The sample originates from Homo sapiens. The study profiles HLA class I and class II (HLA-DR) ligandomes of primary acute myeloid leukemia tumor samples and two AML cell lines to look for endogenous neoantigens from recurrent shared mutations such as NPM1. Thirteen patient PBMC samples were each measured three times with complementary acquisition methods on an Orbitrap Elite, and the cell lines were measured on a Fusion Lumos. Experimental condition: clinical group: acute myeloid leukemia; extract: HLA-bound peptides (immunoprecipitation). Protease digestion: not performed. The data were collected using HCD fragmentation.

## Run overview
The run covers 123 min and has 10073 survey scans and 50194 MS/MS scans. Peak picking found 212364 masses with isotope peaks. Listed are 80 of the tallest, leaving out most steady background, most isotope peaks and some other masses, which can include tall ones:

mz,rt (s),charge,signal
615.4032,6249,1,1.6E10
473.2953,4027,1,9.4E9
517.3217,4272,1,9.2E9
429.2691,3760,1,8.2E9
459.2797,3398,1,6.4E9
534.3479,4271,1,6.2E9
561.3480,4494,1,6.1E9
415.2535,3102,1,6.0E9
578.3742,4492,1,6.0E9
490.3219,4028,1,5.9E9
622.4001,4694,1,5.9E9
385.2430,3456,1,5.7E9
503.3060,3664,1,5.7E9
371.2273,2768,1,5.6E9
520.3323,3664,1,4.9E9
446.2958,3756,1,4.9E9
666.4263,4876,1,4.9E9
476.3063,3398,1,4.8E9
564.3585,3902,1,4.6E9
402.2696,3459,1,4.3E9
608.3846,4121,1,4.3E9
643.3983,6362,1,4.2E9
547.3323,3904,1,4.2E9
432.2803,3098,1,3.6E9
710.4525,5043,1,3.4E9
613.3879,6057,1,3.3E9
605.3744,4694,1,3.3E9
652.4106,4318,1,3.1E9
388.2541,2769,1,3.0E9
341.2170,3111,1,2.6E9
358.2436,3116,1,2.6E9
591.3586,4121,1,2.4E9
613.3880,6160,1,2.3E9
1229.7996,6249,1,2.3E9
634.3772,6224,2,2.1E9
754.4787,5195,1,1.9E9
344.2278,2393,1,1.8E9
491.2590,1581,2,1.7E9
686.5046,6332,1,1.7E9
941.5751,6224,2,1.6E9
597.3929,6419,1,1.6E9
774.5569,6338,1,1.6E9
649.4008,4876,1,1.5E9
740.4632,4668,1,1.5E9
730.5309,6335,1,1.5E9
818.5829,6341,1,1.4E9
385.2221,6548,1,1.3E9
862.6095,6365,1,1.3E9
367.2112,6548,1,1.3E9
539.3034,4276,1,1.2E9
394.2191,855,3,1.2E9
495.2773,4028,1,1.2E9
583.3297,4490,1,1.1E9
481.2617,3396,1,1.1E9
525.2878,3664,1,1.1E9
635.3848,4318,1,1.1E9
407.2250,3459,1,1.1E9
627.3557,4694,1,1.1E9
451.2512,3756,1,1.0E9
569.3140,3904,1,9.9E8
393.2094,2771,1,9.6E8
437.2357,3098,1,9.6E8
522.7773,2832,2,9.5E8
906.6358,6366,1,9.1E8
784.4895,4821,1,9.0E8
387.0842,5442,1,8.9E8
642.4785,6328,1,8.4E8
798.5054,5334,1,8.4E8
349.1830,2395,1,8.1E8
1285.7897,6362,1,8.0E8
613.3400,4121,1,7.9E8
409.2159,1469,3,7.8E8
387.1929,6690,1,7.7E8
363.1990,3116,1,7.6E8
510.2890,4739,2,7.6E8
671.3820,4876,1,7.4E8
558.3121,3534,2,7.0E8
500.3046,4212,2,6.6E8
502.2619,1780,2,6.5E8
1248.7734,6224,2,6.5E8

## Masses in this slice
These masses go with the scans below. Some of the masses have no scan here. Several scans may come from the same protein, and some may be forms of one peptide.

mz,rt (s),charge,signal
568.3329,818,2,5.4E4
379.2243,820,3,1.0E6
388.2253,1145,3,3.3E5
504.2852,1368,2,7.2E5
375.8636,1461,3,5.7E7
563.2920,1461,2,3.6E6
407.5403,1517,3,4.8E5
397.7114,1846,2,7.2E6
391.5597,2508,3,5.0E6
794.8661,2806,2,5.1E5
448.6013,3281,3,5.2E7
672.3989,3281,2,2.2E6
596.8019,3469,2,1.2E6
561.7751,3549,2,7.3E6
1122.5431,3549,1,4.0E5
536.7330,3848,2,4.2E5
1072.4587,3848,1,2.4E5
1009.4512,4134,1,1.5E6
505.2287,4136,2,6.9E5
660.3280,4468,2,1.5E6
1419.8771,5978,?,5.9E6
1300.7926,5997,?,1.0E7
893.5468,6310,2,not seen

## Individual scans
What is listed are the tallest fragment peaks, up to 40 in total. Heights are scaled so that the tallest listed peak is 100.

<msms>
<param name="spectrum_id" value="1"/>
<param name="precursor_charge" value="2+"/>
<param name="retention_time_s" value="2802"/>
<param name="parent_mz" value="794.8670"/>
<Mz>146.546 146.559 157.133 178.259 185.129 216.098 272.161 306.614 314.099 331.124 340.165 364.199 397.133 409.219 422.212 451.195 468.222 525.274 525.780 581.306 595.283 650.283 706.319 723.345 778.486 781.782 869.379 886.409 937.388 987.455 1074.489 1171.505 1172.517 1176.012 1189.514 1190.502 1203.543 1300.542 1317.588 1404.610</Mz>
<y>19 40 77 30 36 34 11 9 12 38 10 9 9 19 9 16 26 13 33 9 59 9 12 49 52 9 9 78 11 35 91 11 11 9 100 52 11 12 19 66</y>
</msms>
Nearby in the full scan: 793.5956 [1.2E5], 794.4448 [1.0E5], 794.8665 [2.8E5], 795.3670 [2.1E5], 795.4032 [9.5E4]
Ions assigned: y3 (409.219) | y5 (595.283) | y6 (723.345) | y7 (886.409) | y8 (987.455) | y9 (1074.489) | y10 (1189.514) | y11 (1317.588) | y12 (1404.610) | b2 (185.129) | b3 (272.161) | y6-17 (706.319) | y7-17 (869.379) | y10-18 (1171.505) | y11-17 (1300.542) | y11-18^2+ (650.283) | a2 (157.133) | int SQ (216.098) | int SQD (331.124) | y10-18 iso1 (1172.517)
Putative peptide: ALSQDSTYQGERAY, confident
From: Regulator of nonsense transcripts 1 (UPF1, Q92900)

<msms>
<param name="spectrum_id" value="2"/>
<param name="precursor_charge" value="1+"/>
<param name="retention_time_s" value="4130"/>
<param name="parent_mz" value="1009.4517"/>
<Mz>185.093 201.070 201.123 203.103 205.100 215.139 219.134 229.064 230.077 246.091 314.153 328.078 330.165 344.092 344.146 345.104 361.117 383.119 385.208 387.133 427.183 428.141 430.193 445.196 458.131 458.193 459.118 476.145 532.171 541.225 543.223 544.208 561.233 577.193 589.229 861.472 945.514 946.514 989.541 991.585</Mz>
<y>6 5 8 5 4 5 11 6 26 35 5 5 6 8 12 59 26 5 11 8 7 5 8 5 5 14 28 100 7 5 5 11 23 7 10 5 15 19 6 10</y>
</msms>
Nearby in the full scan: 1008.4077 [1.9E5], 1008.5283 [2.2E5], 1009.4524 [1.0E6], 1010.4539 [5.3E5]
Ions assigned: y2 (219.134) | b2 (246.091) | b3 (361.117) | b4 (476.145) | b5 (589.229) | y2-18 (201.123) | b4-18 (458.131) | b4-17 (459.118) | a5 (561.233) | int DIT (330.165) | int DDI (344.146) | int NDD (345.104) | int DDIT (445.196)
Putative peptide: MNDDITTSL, confident
From: Exosome complex exonuclease RRP44 (DIS3, Q9Y2L1)

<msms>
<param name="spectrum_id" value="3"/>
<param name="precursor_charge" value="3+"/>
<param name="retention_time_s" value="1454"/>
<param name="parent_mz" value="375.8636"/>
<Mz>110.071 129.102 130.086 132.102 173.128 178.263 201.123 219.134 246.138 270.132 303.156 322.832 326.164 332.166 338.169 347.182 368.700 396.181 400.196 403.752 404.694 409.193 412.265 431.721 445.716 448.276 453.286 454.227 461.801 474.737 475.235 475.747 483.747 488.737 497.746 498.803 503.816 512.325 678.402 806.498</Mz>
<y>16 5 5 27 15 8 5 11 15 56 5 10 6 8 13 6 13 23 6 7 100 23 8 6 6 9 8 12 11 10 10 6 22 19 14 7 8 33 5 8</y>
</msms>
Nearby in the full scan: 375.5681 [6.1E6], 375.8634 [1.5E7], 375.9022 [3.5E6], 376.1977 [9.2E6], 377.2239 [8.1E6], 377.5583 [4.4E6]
Ions assigned: y1 (132.102) | y2 (219.134) | b3 (409.193) | b5^2+ (347.182) | b6^2+ (404.694) | b7^2+ (454.227) | b8^2+ (497.746) | y2-18 (201.123) | b5-18^2+ (338.169) | b6-17^2+ (396.181) | b7-17^2+ (445.716) | b8-18^2+ (488.737) | int RDQ (400.196) | imm(H) (110.071)
Putative peptide: HRDQRDVSL, confident
From: Disco-interacting protein 2 homolog B (DIP2B, Q9P265)

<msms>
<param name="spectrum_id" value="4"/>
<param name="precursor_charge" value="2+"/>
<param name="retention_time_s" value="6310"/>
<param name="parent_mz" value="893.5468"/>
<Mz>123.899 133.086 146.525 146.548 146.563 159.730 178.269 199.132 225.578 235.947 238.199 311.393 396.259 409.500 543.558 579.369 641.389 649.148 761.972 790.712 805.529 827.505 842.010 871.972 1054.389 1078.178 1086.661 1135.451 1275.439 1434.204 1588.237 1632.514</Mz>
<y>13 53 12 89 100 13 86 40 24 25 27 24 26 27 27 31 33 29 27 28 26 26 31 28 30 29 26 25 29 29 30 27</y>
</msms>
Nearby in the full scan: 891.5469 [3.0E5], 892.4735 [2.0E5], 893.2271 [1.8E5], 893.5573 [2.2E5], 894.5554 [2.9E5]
Ions assigned: none made
Putative peptide: no confident match

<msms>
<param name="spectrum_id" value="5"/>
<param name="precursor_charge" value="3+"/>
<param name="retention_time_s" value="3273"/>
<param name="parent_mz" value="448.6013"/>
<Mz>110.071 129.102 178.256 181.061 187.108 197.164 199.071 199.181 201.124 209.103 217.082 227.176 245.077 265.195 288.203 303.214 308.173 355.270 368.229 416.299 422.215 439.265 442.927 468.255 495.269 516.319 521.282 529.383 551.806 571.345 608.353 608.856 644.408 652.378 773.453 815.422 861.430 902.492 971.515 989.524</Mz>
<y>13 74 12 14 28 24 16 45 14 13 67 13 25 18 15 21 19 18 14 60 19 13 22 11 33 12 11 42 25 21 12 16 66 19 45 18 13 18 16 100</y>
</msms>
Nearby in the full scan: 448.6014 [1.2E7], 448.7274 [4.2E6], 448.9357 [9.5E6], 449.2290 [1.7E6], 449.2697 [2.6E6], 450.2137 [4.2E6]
Ions assigned: y2 (303.214) | y3 (416.299) | y4 (529.383) | y4^2+ (265.195) | y5 (644.408) | y6 (773.453) | y7 (902.492) | y8 (989.524) | y8^2+ (495.269) | y9^2+ (551.806) | y10^2+ (608.353) | b3 (355.270) | b5 (571.345) | b7 (815.422) | y1-18 (129.102) | y8-18 (971.515) | precursor-17^3+ (442.927) | int SE-18 (199.071) | int LI-28 (199.181) | int IS (201.124) | int SE (217.082) | int LI (227.176) | int ED (245.077) | y10^2+ iso1 (608.856)
Putative peptide: KLISEEDLLRK, confident
From: Myc proto-oncogene protein (MYC, P01106)

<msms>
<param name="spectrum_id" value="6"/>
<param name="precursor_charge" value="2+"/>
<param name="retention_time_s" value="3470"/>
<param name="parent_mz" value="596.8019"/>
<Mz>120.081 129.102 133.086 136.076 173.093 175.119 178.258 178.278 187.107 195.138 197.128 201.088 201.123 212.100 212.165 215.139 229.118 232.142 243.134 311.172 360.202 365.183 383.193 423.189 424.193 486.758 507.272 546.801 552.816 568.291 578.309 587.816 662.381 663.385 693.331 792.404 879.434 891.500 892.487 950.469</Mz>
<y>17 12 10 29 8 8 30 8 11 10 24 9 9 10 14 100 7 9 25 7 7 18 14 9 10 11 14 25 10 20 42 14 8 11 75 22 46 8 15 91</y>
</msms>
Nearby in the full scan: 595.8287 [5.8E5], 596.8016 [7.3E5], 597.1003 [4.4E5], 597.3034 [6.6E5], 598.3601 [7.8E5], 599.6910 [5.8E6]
Ions assigned: y1 (175.119) | y2 (232.142) | y3 (360.202) | y4 (507.272) | y5 (578.309) | y6 (693.331) | y7 (792.404) | y8 (879.434) | y9 (950.469) | b2 (243.134) | b4-18 (383.193) | a2 (215.139) | int SV (187.107) | imm(F) (120.081)
Putative peptide: EIASVDAFQGR, confident
From: Regulator of nonsense transcripts 1 (UPF1, Q92900)

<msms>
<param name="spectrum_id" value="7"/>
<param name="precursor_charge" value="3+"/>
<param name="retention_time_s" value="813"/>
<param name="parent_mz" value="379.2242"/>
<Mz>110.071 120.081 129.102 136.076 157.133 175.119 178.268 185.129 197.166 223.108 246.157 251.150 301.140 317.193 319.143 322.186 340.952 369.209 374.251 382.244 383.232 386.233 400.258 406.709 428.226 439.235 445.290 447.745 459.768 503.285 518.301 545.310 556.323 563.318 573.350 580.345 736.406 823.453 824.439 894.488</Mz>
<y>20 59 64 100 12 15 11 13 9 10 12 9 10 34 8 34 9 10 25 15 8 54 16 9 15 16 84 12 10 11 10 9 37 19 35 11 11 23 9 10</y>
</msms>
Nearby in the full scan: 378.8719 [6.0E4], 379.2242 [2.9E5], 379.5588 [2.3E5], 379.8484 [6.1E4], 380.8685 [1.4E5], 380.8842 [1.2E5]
Ions assigned: y3 (374.251) | y4 (445.290) | y5 (573.350) | y6 (736.406) | y7 (823.453) | y8 (894.488) | y8^2+ (447.745) | b4 (400.258) | b5 (563.318) | y1-18 (129.102) | y5-17 (556.323) | y8-17^2+ (439.235) | b4-18 (382.244) | b4-17 (383.232) | b5-18 (545.310) | int LA-28 (157.133) | int LA (185.129) | imm(Y) (136.076)
Putative peptide: KLASYQAARK, confident
From: Myc proto-oncogene protein (MYC, P01106)

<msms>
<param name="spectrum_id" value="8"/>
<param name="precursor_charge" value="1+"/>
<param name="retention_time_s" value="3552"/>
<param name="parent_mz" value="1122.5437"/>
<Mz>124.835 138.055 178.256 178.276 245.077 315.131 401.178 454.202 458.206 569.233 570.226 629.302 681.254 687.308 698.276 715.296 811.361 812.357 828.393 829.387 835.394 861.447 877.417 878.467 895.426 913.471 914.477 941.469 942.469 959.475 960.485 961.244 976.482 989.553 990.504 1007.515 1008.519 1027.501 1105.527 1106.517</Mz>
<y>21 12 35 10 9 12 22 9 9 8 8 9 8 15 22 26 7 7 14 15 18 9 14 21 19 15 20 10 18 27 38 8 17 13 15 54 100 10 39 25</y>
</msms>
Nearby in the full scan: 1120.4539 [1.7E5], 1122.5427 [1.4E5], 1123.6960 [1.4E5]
Ions assigned: y7 (878.467) | y8 (1007.515) | b2 (245.077) | b3 (401.178) | b4 (458.206) | b6 (715.296) | b7 (828.393) | b8 (941.469) | y7-17 (861.447) | y8-17 (990.504) | b5-17 (569.233) | b6-17 (698.276) | b7-17 (811.361) | a6 (687.308) | a8 (913.471) | precursor-17 (1105.527) | int GQE (315.131)
Putative peptide: DERGQELIY, confident
From: ATP-citrate synthase (ACLY, P53396)

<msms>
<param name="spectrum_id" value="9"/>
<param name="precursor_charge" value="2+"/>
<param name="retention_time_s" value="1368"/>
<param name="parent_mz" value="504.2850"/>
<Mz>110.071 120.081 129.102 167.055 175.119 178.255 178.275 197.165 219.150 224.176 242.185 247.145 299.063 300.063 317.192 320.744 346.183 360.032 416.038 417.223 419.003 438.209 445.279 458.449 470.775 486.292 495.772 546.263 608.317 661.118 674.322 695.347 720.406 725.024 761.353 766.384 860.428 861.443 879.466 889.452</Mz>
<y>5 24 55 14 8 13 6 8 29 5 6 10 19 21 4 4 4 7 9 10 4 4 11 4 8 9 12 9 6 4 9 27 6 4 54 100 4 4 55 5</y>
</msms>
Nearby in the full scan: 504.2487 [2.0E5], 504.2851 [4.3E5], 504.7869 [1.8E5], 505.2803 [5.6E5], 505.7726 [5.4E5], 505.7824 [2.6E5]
Relative to scan 7, the neutral mass is about 128.10 Da lighter. Shifted by that mass: scan 7's y4 to 317.192 (y3 here), y6 to 608.317 (y5 here), y7 to 695.347 (y6 here), y8 to 766.384 (y7 here).
Ions assigned: y1 (175.119) | y3 (317.192) | y5 (608.317) | y6 (695.347) | y7 (766.384) | y8 (879.466) | b2 (242.185) | b8^2+ (417.223) | b2-18 (224.176) | precursor-17^2+ (495.772)
Putative peptide: KLASYQAAR, confident
From: Myc proto-oncogene protein (MYC, P01106)

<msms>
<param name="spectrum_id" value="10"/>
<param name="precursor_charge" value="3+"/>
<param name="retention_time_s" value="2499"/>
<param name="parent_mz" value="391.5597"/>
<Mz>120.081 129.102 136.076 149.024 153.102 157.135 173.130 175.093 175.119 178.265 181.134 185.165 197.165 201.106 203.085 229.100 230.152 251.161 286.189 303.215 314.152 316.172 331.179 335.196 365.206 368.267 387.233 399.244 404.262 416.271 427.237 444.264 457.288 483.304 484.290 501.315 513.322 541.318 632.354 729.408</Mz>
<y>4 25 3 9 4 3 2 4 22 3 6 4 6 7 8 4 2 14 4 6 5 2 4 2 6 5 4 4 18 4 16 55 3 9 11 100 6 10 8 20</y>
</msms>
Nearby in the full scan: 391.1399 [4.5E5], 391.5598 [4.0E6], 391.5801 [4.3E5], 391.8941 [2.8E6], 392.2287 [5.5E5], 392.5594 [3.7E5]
Ions assigned: y1 (175.119) | y2 (303.215) | y3 (404.262) | y4 (501.315) | y4^2+ (251.161) | y5 (632.354) | y6 (729.408) | y6^2+ (365.206) | b3 (331.179) | b4 (444.264) | b5 (541.318) | y2-17 (286.189) | y3-17 (387.233) | y4-18 (483.304) | y4-17 (484.290) | b3-17 (314.152) | b4-17 (427.237) | a4 (416.271) | a5 (513.322) | int PM-28 (201.106) | int MA (203.085) | int PM (229.100) | int TK (230.152) | int MAL (316.172)
Putative peptide: KMALPMPTKR, confident
From: Disco-interacting protein 2 homolog B (DIP2B, Q9P265)

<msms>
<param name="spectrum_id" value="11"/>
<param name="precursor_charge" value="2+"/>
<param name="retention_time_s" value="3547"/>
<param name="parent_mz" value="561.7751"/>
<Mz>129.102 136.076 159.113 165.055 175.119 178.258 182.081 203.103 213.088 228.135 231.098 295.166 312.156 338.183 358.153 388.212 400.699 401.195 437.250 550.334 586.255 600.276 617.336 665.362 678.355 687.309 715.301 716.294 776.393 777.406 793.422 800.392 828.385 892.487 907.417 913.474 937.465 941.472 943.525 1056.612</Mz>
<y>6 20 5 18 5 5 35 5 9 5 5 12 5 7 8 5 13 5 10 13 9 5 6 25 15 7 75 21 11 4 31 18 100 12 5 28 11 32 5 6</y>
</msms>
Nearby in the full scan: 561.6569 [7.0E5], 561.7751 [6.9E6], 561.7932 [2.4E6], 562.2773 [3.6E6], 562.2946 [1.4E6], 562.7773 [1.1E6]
Same neutral mass as scan 8, in a different charge state and at about the same time. The peaks in common include scan 8's b6, b7 and b8.
Ions assigned: y1 (182.081) | y2 (295.166) | y5 (665.362) | b5 (586.255) | b6 (715.301) | b6^2+ (358.153) | b7 (828.385) | b8 (941.472) | a6 (687.309) | a7 (800.392) | a8 (913.474) | imm(Y) (136.076)
Putative peptide: DERGQELIY, confident
From: ATP-citrate synthase (ACLY, P53396)
Probably mixed in: ETVQDIVYR, 2+, precursor 561.79. Ions: y1 (175.119) | b2 (231.098) | y2 (338.183) | y3 (437.250) | y4 (550.334) | y6 (793.422) | y7 (892.487)

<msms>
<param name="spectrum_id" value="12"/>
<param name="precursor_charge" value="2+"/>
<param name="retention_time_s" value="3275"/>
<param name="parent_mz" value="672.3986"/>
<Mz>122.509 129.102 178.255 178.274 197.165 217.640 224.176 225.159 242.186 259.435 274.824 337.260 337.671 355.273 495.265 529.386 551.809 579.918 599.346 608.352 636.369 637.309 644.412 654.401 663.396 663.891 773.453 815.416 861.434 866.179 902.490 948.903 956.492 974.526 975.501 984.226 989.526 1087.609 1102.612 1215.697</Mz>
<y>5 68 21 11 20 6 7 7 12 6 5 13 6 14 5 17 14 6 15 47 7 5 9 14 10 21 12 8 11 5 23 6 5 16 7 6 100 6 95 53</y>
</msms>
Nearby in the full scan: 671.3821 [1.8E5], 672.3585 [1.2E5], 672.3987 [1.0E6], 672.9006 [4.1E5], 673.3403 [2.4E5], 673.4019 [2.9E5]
The same neutral mass as scan 5, at another charge and at about the same time. Shared peaks include scan 5's y4, y5, y6, y7, y8, y8^2+, y9^2+ and y10^2+.
Ions assigned: y4 (529.386) | y5 (644.412) | y6 (773.453) | y7 (902.490) | y8 (989.526) | y8^2+ (495.265) | y9 (1102.612) | y9^2+ (551.809) | y10 (1215.697) | y10^2+ (608.352) | b2 (242.186) | b3 (355.273) | b7 (815.416) | b10^2+ (599.346) | y1-18 (129.102) | b2-18 (224.176) | b2-17 (225.159) | b3-18 (337.260) | precursor-18^2+ (663.396) | precursor-17^2+ (663.891)
Putative peptide: KLISEEDLLRK, confident
From: Myc proto-oncogene protein (MYC, P01106)

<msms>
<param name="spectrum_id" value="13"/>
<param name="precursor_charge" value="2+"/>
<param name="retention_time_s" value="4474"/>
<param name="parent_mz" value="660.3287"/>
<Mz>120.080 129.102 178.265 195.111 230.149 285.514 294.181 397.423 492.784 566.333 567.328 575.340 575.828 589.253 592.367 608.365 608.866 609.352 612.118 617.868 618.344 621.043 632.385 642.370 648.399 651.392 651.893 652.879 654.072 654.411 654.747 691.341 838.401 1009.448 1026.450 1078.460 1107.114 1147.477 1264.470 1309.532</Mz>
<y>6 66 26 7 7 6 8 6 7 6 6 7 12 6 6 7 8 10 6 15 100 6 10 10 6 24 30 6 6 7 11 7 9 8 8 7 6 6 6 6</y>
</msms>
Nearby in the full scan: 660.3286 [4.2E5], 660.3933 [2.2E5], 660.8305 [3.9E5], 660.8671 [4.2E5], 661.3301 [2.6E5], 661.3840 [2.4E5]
Ions assigned: none made
Putative peptide: unassigned

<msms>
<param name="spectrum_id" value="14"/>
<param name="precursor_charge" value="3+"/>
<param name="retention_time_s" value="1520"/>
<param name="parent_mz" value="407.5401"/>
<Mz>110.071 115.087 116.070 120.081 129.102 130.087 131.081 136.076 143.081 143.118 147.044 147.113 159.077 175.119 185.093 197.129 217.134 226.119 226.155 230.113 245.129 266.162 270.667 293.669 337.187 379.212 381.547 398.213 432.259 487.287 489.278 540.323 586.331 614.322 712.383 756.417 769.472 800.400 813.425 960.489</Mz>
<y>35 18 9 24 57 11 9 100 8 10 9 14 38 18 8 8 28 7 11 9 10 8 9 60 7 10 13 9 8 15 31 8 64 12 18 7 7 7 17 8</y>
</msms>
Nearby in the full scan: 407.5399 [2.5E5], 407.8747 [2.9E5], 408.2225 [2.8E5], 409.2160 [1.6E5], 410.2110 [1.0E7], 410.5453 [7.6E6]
Ions assigned: y1 (147.113) | y4 (540.323) | y4^2+ (270.667) | y6 (712.383) | y7 (813.425) | y8 (960.489) | y1-18 (129.102) | y1-17 (130.087) | y7-18^2+ (398.213) | imm(H) (110.071) | imm(F) (120.081) | imm(Y) (136.076)
Putative peptide: YPFTGDHKQK, confident
From: ATP-citrate synthase (ACLY, P53396)

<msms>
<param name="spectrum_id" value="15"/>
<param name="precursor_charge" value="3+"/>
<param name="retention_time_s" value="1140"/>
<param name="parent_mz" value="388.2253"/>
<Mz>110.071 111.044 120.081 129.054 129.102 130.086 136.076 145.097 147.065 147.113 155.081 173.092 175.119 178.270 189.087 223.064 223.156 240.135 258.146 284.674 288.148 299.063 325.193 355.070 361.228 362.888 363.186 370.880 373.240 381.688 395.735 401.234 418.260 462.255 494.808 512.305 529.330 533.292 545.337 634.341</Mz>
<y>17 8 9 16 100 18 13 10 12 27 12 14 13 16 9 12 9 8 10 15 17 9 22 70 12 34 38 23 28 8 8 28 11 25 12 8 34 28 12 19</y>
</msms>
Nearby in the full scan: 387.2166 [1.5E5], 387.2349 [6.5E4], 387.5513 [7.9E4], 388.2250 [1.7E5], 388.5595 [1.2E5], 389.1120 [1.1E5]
Ions assigned: y1 (147.113) | y3 (363.186) | y4 (462.255) | y5 (533.292) | y6 (634.341) | b2 (288.148) | b3 (401.234) | b4 (529.330) | y1-18 (129.102) | y1-17 (130.086) | y2-18 (258.146) | y3-18^2+ (173.092) | b4-17 (512.305) | a3 (373.240)
Putative peptide: RMLKTAVSEK, confident
From: Exosome complex exonuclease RRP44 (DIS3, Q9Y2L1)

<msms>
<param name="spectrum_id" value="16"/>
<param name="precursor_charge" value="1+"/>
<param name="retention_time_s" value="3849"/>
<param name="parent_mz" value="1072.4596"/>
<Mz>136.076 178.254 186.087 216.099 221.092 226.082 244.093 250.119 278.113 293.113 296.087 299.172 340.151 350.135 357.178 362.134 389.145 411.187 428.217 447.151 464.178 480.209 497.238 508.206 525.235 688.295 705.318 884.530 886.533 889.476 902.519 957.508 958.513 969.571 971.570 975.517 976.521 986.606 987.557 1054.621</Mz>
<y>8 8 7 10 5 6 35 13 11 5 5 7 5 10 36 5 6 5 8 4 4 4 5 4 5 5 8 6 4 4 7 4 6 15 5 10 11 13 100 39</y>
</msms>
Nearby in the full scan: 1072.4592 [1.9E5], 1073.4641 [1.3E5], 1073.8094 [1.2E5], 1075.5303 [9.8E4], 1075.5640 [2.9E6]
Ions assigned: b2 (244.093) | b3 (357.178) | b4 (428.217) | b6 (705.318) | y2-18 (293.113) | y3-18 (350.135) | b4-17 (411.187) | b5-17 (525.235) | b6-17 (688.295) | a2 (216.099) | int LAN (299.172) | int NYGE (464.178) | imm(Y) (136.076)
Putative peptide: NELANYGEY, fairly confident
From: ATP-citrate synthase (ACLY, P53396)

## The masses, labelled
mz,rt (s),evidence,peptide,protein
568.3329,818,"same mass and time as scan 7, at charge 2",KLASYQAARK,MYC
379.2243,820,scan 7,KLASYQAARK,MYC
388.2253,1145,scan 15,RMLKTAVSEK,DIS3
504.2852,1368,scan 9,KLASYQAAR,MYC
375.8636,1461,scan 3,HRDQRDVSL,DIP2B
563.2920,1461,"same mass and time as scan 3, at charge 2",HRDQRDVSL,DIP2B
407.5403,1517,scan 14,YPFTGDHKQK,ACLY
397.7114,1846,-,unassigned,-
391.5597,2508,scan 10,KMALPMPTKR,DIP2B
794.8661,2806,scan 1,ALSQDSTYQGERAY,UPF1
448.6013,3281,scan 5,KLISEEDLLRK,MYC
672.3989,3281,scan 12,KLISEEDLLRK,MYC
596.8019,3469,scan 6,EIASVDAFQGR,UPF1
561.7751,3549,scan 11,DERGQELIY,ACLY
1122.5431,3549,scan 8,DERGQELIY,ACLY
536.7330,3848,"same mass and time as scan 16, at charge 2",NELANYGEY,ACLY
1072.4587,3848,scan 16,NELANYGEY,ACLY
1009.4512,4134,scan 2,MNDDITTSL,DIS3
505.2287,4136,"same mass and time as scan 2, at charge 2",MNDDITTSL,DIS3
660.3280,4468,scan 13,unassigned,-
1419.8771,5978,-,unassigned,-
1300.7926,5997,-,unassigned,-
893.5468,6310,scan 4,unassigned,-

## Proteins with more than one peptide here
- Scans 1 and 6: 2 peptides of Regulator of nonsense transcripts 1 (UPF1, Q92900). These scans cover residues 833-843 and 1105-1118 of its 1129 residues.
- Scans 2 and 15: 2 peptides of Exosome complex exonuclease RRP44 (DIS3, Q9Y2L1). These scans cover residues 328-337 and 602-610 of its 958 residues.
- Scans 3 and 10: 2 peptides of Disco-interacting protein 2 homolog B (DIP2B, Q9P265). These scans cover residues 118-127 and 622-630 of its 1576 residues.
- Scans 5, 7, 9 and 12: 3 peptides of Myc proto-oncogene protein (MYC, P01106). These scans cover residues 163-172 and 427-437 of its 454 residues.
- Scans 8, 11, 14 and 16: 3 peptides of ATP-citrate synthase (ACLY, P53396). These scans cover residues 299-307, 531-540 and 846-854 of its 1101 residues.